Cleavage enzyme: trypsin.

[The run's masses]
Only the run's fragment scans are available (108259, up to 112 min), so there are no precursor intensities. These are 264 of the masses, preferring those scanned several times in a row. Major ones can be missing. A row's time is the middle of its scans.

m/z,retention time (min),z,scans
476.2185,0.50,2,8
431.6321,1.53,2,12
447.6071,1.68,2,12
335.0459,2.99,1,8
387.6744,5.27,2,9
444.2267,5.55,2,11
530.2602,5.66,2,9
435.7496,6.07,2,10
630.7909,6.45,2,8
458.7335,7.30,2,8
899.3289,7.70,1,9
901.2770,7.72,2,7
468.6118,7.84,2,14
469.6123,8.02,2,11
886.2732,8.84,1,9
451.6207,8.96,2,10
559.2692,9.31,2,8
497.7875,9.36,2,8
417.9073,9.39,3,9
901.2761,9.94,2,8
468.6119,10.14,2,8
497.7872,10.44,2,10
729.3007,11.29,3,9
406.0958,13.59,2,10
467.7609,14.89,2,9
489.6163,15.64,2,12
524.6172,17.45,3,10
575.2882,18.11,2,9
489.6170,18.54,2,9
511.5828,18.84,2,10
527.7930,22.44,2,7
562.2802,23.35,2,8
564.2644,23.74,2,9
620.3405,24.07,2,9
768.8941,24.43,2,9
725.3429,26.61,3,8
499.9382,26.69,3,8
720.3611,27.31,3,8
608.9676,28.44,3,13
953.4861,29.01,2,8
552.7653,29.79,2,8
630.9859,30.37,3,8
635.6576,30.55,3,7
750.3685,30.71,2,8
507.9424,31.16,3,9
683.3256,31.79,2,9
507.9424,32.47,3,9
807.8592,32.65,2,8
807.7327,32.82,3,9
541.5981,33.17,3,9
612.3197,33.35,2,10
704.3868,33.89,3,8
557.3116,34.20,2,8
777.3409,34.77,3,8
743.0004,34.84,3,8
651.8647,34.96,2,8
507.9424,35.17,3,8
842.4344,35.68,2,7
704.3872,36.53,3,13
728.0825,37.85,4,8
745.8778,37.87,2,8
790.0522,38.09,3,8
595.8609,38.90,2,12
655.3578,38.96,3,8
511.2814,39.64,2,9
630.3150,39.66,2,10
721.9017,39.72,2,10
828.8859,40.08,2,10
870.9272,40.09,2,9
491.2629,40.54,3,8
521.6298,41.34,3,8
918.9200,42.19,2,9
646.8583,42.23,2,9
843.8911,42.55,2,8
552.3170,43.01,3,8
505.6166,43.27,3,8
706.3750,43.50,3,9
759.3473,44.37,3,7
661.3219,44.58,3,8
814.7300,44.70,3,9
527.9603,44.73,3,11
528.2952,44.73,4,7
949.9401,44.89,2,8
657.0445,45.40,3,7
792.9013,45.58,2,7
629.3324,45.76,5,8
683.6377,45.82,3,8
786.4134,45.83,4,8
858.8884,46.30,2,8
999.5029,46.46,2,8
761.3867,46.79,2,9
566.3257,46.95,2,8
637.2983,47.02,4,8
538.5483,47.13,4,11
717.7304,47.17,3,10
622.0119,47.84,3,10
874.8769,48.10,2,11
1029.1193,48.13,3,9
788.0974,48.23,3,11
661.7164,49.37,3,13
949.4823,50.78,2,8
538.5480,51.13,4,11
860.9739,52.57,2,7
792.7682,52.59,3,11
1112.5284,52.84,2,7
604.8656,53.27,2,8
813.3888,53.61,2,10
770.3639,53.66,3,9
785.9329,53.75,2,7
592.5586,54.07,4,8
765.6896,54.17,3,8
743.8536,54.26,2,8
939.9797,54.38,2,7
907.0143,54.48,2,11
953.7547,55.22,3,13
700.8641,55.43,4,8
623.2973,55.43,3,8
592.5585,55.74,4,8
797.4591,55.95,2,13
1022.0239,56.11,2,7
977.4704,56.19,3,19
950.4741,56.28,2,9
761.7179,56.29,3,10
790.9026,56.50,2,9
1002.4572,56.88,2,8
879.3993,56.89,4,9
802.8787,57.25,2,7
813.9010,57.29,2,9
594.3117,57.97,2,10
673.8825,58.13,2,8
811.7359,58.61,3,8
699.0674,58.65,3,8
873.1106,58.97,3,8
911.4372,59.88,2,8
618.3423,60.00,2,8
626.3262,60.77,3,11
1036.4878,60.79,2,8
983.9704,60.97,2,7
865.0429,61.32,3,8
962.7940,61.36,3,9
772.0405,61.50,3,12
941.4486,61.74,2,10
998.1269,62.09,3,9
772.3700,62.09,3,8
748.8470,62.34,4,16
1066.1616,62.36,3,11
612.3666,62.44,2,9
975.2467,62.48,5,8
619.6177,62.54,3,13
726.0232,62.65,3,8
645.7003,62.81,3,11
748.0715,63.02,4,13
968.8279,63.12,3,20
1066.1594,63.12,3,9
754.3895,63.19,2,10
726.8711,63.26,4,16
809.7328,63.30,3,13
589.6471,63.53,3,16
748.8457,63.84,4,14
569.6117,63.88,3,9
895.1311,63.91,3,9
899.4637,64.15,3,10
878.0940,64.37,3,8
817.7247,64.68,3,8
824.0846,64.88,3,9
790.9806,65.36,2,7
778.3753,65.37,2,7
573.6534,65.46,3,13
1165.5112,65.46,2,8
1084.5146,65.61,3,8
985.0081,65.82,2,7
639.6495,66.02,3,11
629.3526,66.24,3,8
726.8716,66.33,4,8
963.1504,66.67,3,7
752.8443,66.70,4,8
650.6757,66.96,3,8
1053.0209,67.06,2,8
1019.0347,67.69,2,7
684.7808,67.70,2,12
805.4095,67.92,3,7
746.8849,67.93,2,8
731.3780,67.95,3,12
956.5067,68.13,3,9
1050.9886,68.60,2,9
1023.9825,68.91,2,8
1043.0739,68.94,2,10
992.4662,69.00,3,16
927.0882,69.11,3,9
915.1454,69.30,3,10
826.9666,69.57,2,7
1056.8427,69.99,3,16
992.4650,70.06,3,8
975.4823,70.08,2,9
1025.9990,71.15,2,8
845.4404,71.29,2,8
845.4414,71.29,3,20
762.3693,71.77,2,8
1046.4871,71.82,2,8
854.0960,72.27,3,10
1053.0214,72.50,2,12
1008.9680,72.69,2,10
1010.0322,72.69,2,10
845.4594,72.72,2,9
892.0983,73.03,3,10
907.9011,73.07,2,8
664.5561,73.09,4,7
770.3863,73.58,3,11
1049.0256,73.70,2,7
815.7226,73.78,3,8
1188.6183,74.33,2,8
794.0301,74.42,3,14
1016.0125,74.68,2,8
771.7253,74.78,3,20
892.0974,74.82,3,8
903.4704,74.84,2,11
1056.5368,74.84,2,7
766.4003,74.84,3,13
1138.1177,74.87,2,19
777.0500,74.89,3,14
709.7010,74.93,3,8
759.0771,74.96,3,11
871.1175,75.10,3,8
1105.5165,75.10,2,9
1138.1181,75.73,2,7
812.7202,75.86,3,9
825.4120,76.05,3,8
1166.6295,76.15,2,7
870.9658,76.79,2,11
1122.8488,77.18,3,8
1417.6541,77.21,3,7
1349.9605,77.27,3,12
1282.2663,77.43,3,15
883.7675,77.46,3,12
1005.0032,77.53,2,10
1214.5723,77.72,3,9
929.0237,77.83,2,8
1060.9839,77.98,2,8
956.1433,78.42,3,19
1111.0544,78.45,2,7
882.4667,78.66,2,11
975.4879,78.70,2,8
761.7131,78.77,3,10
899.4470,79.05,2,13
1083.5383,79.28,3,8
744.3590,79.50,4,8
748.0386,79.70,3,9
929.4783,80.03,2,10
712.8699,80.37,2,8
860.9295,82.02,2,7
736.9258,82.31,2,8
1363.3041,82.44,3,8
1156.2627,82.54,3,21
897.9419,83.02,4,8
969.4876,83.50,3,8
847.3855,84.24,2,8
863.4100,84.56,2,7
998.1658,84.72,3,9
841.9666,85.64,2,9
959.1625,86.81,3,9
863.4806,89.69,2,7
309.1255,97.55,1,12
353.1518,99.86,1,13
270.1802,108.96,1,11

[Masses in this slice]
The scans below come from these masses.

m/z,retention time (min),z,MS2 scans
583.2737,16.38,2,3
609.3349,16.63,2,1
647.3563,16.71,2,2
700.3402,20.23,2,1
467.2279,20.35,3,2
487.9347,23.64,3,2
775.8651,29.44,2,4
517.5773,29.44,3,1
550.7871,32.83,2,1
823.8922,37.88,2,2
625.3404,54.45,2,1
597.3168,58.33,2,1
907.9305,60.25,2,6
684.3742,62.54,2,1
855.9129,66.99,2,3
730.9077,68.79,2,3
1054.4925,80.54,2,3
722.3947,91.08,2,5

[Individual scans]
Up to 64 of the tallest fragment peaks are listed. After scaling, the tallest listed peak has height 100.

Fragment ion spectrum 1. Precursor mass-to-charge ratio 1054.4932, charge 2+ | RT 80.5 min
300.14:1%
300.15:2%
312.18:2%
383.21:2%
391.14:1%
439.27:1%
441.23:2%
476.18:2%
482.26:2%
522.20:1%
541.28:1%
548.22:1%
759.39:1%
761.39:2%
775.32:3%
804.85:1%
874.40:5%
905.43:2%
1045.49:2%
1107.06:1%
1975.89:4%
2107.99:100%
Rank 1: DLASLC(cam)DVFVNDAFGTAHR - 90%
Interpreted peaks: y2 = 312.18 | y3 = 383.21 | y5 = 541.28 | y7 = 759.39 | y14++ = 804.85 | b3 = 300.15 | b7 = 775.32 | b8 = 874.40 | b5-H2O = 482.26 | prec-H2O++ = 1045.49 | prec = 2107.99

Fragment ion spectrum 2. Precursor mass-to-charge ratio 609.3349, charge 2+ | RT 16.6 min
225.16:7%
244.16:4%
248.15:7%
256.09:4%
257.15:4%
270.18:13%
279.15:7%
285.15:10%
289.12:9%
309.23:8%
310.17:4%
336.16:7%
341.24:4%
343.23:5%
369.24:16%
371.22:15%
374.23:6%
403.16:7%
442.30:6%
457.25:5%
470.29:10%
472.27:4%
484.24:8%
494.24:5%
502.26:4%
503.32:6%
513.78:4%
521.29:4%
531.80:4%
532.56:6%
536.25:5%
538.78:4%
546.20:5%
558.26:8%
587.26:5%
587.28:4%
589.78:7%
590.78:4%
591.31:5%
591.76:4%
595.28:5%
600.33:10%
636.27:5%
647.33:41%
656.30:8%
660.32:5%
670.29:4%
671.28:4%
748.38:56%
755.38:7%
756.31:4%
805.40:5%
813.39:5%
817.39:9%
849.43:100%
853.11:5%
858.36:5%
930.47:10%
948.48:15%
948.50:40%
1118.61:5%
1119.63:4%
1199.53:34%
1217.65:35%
Rank 1: VGIVTTGSEVQK - 99%
Interpreted peaks: y3 = 374.23 | y6 = 647.33 | y7 = 748.38 | y8 = 849.43 | y9 = 948.50 | y11 = 1118.61 | b3 = 270.18 | b4 = 369.24 | b5 = 470.29 | y9-H2O = 930.47 | a5 = 442.30 | prec-H2O++ = 600.33

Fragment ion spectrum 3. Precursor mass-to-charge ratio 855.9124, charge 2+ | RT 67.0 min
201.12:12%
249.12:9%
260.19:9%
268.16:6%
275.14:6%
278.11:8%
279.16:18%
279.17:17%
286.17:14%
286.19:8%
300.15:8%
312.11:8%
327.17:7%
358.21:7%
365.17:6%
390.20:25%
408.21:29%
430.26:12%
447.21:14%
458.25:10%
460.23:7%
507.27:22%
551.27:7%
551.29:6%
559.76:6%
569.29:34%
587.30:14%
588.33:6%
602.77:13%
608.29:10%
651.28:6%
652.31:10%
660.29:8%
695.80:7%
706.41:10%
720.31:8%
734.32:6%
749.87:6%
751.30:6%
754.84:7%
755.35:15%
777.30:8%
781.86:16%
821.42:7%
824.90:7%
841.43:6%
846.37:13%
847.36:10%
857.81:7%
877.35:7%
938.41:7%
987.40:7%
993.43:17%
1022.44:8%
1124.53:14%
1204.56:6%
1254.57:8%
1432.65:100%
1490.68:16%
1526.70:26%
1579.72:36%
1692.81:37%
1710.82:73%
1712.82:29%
Rank 1: ALTATEGDMDKAVEFL - 99%
Interpreted peaks: y2 = 279.17 | y3 = 408.21 | y4 = 507.27 | y6 = 706.41 | y7 = 821.42 | y10 = 1124.53 | y14 = 1526.70 | b3 = 286.17 | b5 = 458.25 | b6 = 587.30 | b12 = 1204.56 | b12++ = 602.77 | b13++ = 652.31 | b14 = 1432.65 | b15 = 1579.72 | y3-H2O = 390.20 | y14-H2O++ = 754.84 | y14-NH3++ = 755.35 | b6-H2O = 569.29 | b10-H2O = 987.40 | b15-NH3++ = 781.86 | internal-AVE = 300.15

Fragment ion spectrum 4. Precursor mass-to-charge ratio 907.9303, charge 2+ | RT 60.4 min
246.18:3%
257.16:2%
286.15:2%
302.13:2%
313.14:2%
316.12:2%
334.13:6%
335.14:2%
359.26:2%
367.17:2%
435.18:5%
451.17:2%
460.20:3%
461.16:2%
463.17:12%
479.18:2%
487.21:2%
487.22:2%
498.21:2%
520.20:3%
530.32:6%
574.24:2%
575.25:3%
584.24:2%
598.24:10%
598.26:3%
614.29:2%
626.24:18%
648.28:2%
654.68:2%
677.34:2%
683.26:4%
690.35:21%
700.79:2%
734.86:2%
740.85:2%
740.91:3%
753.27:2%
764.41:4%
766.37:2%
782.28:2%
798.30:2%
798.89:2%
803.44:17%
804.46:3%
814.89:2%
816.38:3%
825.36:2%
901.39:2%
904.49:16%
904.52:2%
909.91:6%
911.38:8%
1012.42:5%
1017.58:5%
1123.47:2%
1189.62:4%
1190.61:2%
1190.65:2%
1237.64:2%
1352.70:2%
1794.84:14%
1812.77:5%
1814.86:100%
Rank 1: FADEYGDLTLC(cam)NGIVK - 99%
Interpreted peaks: y2 = 246.18 | y3 = 359.26 | y5 = 530.32 | y6 = 690.35 | y7 = 803.44 | y8 = 904.49 | y9 = 1017.58 | y11 = 1189.62 | y12 = 1352.70 | y14++ = 798.89 | b3 = 334.13 | b4 = 463.17 | b5 = 626.24 | b6 = 683.26 | b7 = 798.30 | b8 = 911.38 | b9 = 1012.42 | a4 = 435.18 | a5 = 598.24 | prec = 1814.86 | internal-ADEY = 479.18

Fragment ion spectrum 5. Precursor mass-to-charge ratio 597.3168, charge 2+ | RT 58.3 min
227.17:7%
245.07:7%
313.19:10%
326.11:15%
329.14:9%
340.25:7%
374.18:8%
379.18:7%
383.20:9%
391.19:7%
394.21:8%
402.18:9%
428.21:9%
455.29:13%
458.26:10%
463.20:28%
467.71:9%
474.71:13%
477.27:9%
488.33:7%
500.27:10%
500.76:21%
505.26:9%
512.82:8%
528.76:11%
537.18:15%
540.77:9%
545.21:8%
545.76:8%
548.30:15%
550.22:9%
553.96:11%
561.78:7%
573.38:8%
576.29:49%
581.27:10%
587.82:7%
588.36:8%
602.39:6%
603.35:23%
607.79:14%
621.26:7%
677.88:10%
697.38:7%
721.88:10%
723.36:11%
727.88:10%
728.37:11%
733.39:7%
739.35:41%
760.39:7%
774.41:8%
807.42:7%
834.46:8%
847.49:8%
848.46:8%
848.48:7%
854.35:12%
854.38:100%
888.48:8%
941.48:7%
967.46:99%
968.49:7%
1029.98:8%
Rank 1: unassigned

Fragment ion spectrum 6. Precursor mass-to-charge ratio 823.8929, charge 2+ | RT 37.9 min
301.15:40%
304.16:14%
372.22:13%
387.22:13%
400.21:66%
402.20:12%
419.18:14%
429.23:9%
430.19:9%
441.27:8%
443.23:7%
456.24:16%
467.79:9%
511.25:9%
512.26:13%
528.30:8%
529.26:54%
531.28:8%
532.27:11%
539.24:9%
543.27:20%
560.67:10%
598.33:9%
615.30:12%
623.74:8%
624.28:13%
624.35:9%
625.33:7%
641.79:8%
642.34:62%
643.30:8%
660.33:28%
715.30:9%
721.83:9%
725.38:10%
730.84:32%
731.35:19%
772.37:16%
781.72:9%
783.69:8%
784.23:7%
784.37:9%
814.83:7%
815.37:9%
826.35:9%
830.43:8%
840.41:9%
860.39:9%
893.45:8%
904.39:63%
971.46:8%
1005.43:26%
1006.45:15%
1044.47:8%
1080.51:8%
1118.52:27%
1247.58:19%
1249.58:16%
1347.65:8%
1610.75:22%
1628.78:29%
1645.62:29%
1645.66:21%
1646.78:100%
Rank 1: SVNVELTDEQLDER - 99%
Interpreted peaks: y2 = 304.16 | y3 = 419.18 | y4 = 532.27 | y5 = 660.33 | y7 = 904.39 | y8 = 1005.43 | y9 = 1118.52 | y10 = 1247.58 | y10++ = 624.28 | y12++ = 730.84 | b3 = 301.15 | b4 = 400.21 | b5 = 529.26 | b6 = 642.34 | y5-NH3 = 643.30 | y12-H2O++ = 721.83 | b5-H2O = 511.25 | b6-H2O = 624.35 | b7-H2O = 725.38 | b8-H2O = 840.41 | a4 = 372.22 | prec-NH3++ = 815.37 | internal-NVEL = 456.24

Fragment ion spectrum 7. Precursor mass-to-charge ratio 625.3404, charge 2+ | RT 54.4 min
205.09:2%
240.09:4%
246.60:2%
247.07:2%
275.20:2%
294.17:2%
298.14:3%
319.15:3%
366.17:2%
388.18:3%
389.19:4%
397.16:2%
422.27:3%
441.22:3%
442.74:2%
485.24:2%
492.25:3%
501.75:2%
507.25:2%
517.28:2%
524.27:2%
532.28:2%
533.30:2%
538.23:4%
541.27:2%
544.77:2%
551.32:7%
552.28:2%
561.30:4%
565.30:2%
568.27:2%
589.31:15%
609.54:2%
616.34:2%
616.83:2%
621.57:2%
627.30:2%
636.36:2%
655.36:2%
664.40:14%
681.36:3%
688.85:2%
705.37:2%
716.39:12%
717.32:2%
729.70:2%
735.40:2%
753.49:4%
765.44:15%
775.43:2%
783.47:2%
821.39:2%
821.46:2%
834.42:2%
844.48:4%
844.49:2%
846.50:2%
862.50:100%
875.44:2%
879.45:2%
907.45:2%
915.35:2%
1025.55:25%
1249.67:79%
Rank 1: (pyro)-QLYPTLEFKK - 99%
Interpreted peaks: y2 = 275.20 | y3 = 422.27 | y4 = 551.32 | y5 = 664.40 | y6 = 765.44 | y7 = 862.50 | y8 = 1025.55 | b3 = 388.18 | b4 = 485.24 | b9++ = 552.28 | y4-H2O = 533.30 | y7-H2O = 844.49 | b5-H2O = 568.27 | b6-H2O = 681.36 | prec-H2O++ = 616.34 | prec-NH3++ = 616.83 | prec = 1249.67 | internal-PTLEFK = 716.39

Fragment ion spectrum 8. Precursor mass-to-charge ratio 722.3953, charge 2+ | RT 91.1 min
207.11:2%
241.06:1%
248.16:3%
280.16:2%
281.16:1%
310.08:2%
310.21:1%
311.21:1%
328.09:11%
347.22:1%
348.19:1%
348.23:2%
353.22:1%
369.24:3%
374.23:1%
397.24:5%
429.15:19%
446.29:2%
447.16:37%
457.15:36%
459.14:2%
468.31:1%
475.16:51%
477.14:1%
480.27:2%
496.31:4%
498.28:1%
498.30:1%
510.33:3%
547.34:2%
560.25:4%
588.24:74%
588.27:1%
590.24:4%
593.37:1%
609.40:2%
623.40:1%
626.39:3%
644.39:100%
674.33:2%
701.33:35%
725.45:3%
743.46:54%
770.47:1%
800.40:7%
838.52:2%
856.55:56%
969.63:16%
Rank 1: C(pyrocam)PSFLLVPTVVTK - 70%; else other - 30%
Interpreted peaks: y2 = 248.16 | y4 = 446.29 | y5 = 547.34 | y6 = 644.39 | y7 = 743.46 | y8 = 856.55 | y9 = 969.63 | b2 = 241.06 | b3 = 328.09 | b4 = 475.16 | b5 = 588.24 | b6 = 701.33 | b7 = 800.40 | y6-H2O = 626.39 | y7-H2O = 725.45 | y11-H2O++ = 593.37 | b3-H2O = 310.08 | b4-H2O = 457.15 | a5 = 560.25 | internal-LVP = 310.21 | internal-SFL = 348.19 | internal-VPTV = 397.24

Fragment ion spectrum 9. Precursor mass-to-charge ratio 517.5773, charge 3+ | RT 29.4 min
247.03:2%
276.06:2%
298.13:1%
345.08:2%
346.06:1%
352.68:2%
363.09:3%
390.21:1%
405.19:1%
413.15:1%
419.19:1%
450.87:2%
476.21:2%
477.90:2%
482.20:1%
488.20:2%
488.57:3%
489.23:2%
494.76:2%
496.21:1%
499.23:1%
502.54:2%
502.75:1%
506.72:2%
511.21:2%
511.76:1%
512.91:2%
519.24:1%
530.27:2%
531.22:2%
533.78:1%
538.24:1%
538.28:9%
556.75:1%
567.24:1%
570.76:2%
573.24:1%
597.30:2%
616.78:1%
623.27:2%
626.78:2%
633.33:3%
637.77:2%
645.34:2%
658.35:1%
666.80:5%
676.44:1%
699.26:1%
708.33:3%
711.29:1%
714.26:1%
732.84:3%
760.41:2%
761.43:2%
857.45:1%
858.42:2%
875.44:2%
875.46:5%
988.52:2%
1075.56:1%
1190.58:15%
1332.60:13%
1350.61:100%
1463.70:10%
Rank 1: SLC(cam)DSIDKLNEEK - 99%
Interpreted peaks: y3 = 405.19 | y4 = 519.24 | y6 = 760.41 | y7 = 875.44 | y8 = 988.52 | y8++ = 494.76 | y9 = 1075.56 | y9++ = 538.28 | y10 = 1190.58 | y11 = 1350.61 | y12 = 1463.70 | y12+++ = 488.57 | y7-H2O = 857.45 | y7-NH3 = 858.42 | y11-H2O = 1332.60 | y11-H2O++ = 666.80 | internal-C(cam)D = 276.06

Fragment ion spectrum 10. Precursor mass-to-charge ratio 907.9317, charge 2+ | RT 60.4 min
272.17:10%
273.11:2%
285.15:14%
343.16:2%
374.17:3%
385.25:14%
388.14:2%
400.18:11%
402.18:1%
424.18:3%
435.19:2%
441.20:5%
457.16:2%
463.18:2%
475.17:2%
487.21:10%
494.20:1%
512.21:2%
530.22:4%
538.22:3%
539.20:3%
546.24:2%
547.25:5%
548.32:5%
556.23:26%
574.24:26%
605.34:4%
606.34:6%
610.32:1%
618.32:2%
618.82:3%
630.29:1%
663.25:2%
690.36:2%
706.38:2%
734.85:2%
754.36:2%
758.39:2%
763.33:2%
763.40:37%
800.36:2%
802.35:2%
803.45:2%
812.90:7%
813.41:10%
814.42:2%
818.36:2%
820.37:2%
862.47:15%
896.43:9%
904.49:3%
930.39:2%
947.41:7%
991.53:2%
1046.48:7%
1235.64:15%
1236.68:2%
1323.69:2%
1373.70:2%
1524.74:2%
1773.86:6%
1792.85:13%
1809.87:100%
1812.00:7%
The same precursor as scan 4 and at about the same time. Recurring here: that scan's b4, y6, y7 and y8.
Rank 1: FADEYGDLTLC(cam)NGIVK - 90%
Interpreted peaks: y6 = 690.36 | y7 = 803.45 | y8 = 904.49 | b4 = 463.18 | a4 = 435.19

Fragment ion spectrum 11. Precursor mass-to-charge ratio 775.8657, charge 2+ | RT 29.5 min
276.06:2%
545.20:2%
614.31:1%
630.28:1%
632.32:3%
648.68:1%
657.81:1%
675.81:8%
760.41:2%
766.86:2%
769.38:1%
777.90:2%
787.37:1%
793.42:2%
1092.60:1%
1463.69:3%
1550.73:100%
Rank 1: SLC(cam)DSIDKLNEEK - 90%
Interpreted peaks: y5 = 632.32 | y6 = 760.41 | y11++ = 675.81 | y12 = 1463.69 | y5-H2O = 614.31 | b5-H2O = 545.20 | prec-H2O++ = 766.86

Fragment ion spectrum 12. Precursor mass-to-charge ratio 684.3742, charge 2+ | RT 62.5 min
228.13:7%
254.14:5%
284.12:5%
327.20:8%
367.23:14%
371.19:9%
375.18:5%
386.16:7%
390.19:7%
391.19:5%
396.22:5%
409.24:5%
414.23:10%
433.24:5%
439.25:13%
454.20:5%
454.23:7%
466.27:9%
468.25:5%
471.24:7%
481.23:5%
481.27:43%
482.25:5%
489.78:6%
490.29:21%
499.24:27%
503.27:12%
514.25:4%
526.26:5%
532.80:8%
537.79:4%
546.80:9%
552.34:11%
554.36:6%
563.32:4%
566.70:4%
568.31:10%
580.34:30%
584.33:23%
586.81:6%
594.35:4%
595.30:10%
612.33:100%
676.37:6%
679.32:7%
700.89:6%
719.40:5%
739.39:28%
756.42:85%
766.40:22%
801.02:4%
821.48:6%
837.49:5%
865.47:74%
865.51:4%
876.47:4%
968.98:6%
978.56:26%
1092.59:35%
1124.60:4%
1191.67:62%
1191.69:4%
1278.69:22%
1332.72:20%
Rank 1: IAGEQLPGVINVSA - 99%
Interpreted peaks: y4 = 390.19 | y5 = 503.27 | y8 = 756.42 | b4 = 371.19 | b5 = 499.24 | b6 = 612.33 | b8 = 766.40 | b9 = 865.47 | b10 = 978.56 | b11 = 1092.59 | b12 = 1191.67 | b13 = 1278.69 | y6-H2O = 584.33 | y8-NH3 = 739.39 | b6-NH3 = 595.30 | internal-VIN = 327.20 | internal-LPGV = 367.23 | internal-AGEQ = 386.16 | internal-INVS = 414.23 | internal-PGVIN = 481.27 | internal-PGVINV = 580.34

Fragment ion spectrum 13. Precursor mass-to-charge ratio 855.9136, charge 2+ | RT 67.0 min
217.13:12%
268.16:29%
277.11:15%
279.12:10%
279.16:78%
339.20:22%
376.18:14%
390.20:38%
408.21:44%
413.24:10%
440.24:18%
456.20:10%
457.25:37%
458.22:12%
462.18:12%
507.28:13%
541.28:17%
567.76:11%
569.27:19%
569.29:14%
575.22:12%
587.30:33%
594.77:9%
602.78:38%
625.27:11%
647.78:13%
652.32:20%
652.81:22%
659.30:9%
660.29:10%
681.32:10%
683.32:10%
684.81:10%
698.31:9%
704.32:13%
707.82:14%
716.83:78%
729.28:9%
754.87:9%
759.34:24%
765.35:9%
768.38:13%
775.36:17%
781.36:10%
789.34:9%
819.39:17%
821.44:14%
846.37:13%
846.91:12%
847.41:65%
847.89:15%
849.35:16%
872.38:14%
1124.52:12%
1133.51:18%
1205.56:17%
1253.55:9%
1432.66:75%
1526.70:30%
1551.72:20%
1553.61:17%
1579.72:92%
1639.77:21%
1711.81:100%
Same precursor as scan 3 and at about the same time. Recurring here: scan 3's b14, b15, y2, y3, y4, y7, y10 and y14.
Rank 1: ALTATEGDMDKAVEFL - 99%
Interpreted peaks: y2 = 279.16 | y3 = 408.21 | y4 = 507.28 | y7 = 821.44 | y10 = 1124.52 | y11 = 1253.55 | y14 = 1526.70 | y15 = 1639.77 | b6 = 587.30 | b8 = 759.34 | b11 = 1133.51 | b12++ = 602.78 | b13++ = 652.32 | b14 = 1432.66 | b14++ = 716.83 | b15 = 1579.72 | y3-H2O = 390.20 | y13-H2O++ = 704.32 | b3-H2O = 268.16 | b4-H2O = 339.20 | b5-H2O = 440.24 | b6-H2O = 569.29 | b9-H2O = 872.38 | b14-H2O++ = 707.82 | b15-H2O++ = 781.36 | a15 = 1551.72 | prec-H2O++ = 846.91 | prec-NH3++ = 847.41 | b13++ iso1 = 652.81

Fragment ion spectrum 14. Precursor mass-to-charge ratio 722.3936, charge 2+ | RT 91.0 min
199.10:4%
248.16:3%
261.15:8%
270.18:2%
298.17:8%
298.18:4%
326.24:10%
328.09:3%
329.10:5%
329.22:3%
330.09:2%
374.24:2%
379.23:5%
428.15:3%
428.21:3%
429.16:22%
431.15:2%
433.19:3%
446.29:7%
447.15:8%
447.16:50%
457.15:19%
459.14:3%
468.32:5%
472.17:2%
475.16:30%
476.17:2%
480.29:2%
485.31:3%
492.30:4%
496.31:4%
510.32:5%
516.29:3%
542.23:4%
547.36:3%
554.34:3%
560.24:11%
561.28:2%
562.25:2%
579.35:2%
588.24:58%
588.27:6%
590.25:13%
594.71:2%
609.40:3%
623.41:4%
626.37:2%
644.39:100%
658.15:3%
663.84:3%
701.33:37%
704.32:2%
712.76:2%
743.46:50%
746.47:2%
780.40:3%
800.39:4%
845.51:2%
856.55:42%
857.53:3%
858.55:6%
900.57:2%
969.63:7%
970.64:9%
Rank 1: C(pyrocam)PSFLLVPTVVTK - 70%; else other - 30%
Interpreted peaks: y2 = 248.16 | y4 = 446.29 | y6 = 644.39 | y7 = 743.46 | y8 = 856.55 | y9 = 969.63 | y9++ = 485.31 | b3 = 328.09 | b4 = 475.16 | b5 = 588.24 | b6 = 701.33 | b7 = 800.39 | y3-H2O = 329.22 | y6-H2O = 626.37 | b4-H2O = 457.15 | a4 = 447.16 | internal-LLV = 326.24 | internal-FLL = 374.24

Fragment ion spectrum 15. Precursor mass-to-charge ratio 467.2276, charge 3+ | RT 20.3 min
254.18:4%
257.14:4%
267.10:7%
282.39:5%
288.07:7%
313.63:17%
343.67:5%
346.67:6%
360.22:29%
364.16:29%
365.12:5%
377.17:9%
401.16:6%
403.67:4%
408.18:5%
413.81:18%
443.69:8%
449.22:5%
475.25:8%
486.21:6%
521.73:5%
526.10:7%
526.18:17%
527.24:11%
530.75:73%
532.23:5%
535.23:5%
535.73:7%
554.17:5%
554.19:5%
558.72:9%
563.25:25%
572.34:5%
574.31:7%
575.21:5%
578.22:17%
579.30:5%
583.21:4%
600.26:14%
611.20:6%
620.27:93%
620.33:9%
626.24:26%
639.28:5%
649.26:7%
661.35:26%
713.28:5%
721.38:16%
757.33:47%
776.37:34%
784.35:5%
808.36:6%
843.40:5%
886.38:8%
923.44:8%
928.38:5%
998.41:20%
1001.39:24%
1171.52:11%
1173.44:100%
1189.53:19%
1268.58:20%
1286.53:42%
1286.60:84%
Rank 1: IPEHFDSVDAAAK - 99%
Interpreted peaks: y4 = 360.22 | y5 = 475.25 | y6 = 574.31 | y7 = 661.35 | y8 = 776.37 | y9 = 923.44 | y10++ = 530.75 | y11 = 1189.53 | y12 = 1286.60 | y11-H2O = 1171.52 | y12-H2O = 1268.58 | b7-H2O = 808.36 | internal-PEH = 364.16 | internal-PEHFDS = 713.28

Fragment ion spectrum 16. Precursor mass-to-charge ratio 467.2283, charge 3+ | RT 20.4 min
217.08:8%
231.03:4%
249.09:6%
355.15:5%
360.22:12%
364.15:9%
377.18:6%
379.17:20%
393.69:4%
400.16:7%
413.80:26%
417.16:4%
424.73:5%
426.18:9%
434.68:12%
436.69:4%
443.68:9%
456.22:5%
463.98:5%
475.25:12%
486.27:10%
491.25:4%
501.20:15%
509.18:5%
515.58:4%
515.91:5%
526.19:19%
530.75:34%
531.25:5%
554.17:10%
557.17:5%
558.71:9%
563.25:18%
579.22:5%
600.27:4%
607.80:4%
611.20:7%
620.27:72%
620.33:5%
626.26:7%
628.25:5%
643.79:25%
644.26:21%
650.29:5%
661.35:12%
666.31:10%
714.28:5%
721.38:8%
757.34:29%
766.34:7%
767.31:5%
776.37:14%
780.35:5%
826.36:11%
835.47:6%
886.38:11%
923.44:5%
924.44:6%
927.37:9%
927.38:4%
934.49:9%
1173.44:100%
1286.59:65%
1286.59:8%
Same precursor as scan 15 and at about the same time. The peaks in common include scan 15's y4, y5, y7, y8, y9, y10++ and y12.
Rank 1: IPEHFDSVDAAAK - 90%
Interpreted peaks: y4 = 360.22 | y5 = 475.25 | y7 = 661.35 | y8 = 776.37 | y9 = 923.44 | y10++ = 530.75 | y12 = 1286.59 | y12++ = 643.79 | b7 = 826.36 | y9 iso1 = 924.44

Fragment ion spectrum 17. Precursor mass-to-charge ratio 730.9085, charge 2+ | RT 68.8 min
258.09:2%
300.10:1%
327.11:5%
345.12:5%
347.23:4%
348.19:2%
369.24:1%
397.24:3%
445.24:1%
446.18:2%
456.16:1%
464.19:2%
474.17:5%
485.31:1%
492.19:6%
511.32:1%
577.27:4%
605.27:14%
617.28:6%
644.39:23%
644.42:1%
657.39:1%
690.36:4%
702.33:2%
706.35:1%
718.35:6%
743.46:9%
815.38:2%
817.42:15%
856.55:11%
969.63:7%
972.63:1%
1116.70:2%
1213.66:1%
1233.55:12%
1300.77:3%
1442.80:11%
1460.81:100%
Rank 1: C(cam)PSFLLVPTVVTK - 99%
Interpreted peaks: y3 = 347.23 | y6 = 644.39 | y7 = 743.46 | y8 = 856.55 | y9 = 969.63 | y9++ = 485.31 | y10 = 1116.70 | y12 = 1300.77 | b2 = 258.09 | b3 = 345.12 | b4 = 492.19 | b5 = 605.27 | b6 = 718.35 | b7 = 817.42 | b11 = 1213.66 | b3-H2O = 327.11 | b4-H2O = 474.17 | a4 = 464.19 | a6 = 690.36 | prec = 1460.81 | internal-SFL = 348.19 | internal-VPTV = 397.24 | internal-PSFL = 445.24 | internal-PSFLLV = 657.39

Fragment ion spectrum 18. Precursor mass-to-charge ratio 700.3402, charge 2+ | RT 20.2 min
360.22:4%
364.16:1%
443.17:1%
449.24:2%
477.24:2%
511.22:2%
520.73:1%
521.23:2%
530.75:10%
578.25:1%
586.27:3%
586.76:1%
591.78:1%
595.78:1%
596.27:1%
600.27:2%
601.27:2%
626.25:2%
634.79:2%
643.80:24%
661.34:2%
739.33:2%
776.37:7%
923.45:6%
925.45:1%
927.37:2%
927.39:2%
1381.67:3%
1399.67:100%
The same neutral mass as scan 16, at another charge and at about the same time. The peaks in common include scan 16's y4, y7, y8, y9, y10++ and y12++.
Rank 1: IPEHFDSVDAAAK - 99%
Interpreted peaks: y4 = 360.22 | y7 = 661.34 | y8 = 776.37 | y9 = 923.45 | y10++ = 530.75 | y12++ = 643.80 | b4 = 477.24 | b6 = 739.33 | b8 = 925.45 | b9++ = 520.73 | b11++ = 591.78 | y11-H2O++ = 586.27 | y11-NH3++ = 586.76 | y12-H2O++ = 634.79 | prec = 1399.67 | internal-PEH = 364.16

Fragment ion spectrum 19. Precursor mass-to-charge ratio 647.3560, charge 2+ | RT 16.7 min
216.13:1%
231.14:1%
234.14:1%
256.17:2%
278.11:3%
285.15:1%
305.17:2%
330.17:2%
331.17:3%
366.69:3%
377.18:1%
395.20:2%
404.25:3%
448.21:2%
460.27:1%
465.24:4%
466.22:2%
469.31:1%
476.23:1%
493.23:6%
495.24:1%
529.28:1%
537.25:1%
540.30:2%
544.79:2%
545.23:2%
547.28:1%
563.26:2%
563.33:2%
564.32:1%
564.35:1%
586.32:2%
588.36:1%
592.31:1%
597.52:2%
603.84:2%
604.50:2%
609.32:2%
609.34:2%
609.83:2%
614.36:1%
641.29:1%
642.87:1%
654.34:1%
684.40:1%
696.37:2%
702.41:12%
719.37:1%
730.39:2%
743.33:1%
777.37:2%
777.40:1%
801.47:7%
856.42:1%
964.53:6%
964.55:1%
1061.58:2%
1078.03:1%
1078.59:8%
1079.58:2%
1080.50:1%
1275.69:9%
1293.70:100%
Rank 1: SKNYVNAIVASK - 99%
Interpreted peaks: y2 = 234.14 | y3 = 305.17 | y4 = 404.25 | y6 = 588.36 | y7 = 702.41 | y8 = 801.47 | y9 = 964.55 | y10 = 1078.59 | y11++ = 603.84 | b3 = 330.17 | b4 = 493.23 | b5 = 592.31 | b7 = 777.40 | y7-H2O = 684.40 | a5 = 564.32 | prec = 1293.70

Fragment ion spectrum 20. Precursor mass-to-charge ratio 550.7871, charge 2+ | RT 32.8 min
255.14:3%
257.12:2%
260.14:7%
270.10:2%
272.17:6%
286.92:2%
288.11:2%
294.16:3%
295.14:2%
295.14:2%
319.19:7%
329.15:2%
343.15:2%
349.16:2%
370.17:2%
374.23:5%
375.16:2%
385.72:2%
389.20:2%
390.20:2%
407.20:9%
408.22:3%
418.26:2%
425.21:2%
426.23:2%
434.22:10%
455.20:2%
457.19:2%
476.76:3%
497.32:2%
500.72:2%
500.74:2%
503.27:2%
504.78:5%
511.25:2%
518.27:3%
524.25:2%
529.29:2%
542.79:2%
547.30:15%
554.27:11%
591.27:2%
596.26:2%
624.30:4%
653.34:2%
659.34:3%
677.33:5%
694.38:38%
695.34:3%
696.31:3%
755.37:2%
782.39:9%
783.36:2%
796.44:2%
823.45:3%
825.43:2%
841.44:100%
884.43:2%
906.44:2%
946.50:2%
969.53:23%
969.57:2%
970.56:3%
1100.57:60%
Rank 1: MKFFIDTAK - 99%
Interpreted peaks: y3 = 319.19 | y4 = 434.22 | y5 = 547.30 | y6 = 694.38 | y7 = 841.44 | y8 = 969.53 | b2 = 260.14 | b3 = 407.20 | b4 = 554.27 | b6 = 782.39 | y5-H2O = 529.29 | y7-H2O = 823.45 | y8-NH3++ = 476.76 | b3-H2O = 389.20 | prec = 1100.57 | internal-DTA = 288.11 | internal-FF = 295.14 | internal-FFI = 408.22

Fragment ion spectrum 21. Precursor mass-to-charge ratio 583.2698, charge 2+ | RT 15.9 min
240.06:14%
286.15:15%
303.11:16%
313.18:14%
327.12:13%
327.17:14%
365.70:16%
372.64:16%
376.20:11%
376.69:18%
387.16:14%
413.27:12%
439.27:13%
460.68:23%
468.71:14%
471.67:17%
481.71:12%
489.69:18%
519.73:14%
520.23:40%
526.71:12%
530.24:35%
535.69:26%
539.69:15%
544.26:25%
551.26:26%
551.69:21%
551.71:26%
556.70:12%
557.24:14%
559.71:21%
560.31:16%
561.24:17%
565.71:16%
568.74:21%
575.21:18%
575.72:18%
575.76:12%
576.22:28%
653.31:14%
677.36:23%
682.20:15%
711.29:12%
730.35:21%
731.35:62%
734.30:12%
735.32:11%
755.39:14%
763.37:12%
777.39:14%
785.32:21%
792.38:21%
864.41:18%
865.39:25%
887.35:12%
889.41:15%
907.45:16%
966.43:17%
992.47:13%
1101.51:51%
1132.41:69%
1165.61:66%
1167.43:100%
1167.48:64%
Rank 1: none found

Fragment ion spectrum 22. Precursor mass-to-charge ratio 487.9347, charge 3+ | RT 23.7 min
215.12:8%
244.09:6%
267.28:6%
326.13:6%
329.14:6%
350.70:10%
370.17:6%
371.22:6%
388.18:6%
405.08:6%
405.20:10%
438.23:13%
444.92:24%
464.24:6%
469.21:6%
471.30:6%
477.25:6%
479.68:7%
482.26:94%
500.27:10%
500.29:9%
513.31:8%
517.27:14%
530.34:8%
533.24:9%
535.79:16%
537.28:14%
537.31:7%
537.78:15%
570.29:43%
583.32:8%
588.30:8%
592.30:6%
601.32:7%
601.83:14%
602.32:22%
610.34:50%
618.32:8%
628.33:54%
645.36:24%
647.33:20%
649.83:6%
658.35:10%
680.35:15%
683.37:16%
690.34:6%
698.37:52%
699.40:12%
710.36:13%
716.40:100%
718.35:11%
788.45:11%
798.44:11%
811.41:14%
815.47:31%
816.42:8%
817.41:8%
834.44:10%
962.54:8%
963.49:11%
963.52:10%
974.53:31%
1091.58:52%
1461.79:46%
Rank 1: ELKEFVADRLNK - 99%
Interpreted peaks: y4 = 530.34 | y5 = 645.36 | y6 = 716.40 | y7 = 815.47 | y8 = 962.54 | y9 = 1091.58 | y10++ = 610.34 | y11+++ = 444.92 | b3 = 371.22 | b4 = 500.27 | b5 = 647.33 | b10++ = 601.32 | b11++ = 658.35 | y4-NH3 = 513.31 | y5-NH3 = 628.33 | y7-NH3 = 798.44 | y9-H2O++ = 537.28 | y9-NH3++ = 537.78 | y10-NH3++ = 601.83 | b9-H2O++ = 535.79 | b11-NH3++ = 649.83 | prec-NH3+++ = 482.26 | prec = 1461.79

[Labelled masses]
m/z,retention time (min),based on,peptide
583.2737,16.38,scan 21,not assigned
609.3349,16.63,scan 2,VGIVTTGSEVQK
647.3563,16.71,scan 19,SKNYVNAIVASK
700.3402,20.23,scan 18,IPEHFDSVDAAAK
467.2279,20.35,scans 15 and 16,IPEHFDSVDAAAK
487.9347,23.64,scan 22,ELKEFVADRLNK
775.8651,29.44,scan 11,SLC(cam)DSIDKLNEEK
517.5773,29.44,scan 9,SLC(cam)DSIDKLNEEK
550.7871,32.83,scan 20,MKFFIDTAK
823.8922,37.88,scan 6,SVNVELTDEQLDER
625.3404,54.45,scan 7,(pyro)-QLYPTLEFKK
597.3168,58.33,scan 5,not assigned
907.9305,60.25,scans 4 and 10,FADEYGDLTLC(cam)NGIVK
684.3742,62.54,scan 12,IAGEQLPGVINVSA
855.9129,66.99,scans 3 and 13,ALTATEGDMDKAVEFL
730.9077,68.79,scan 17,C(cam)PSFLLVPTVVTK
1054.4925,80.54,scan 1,DLASLC(cam)DVFVNDAFGTAHR
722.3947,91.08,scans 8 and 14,C(pyrocam)PSFLLVPTVVTK (uncertain)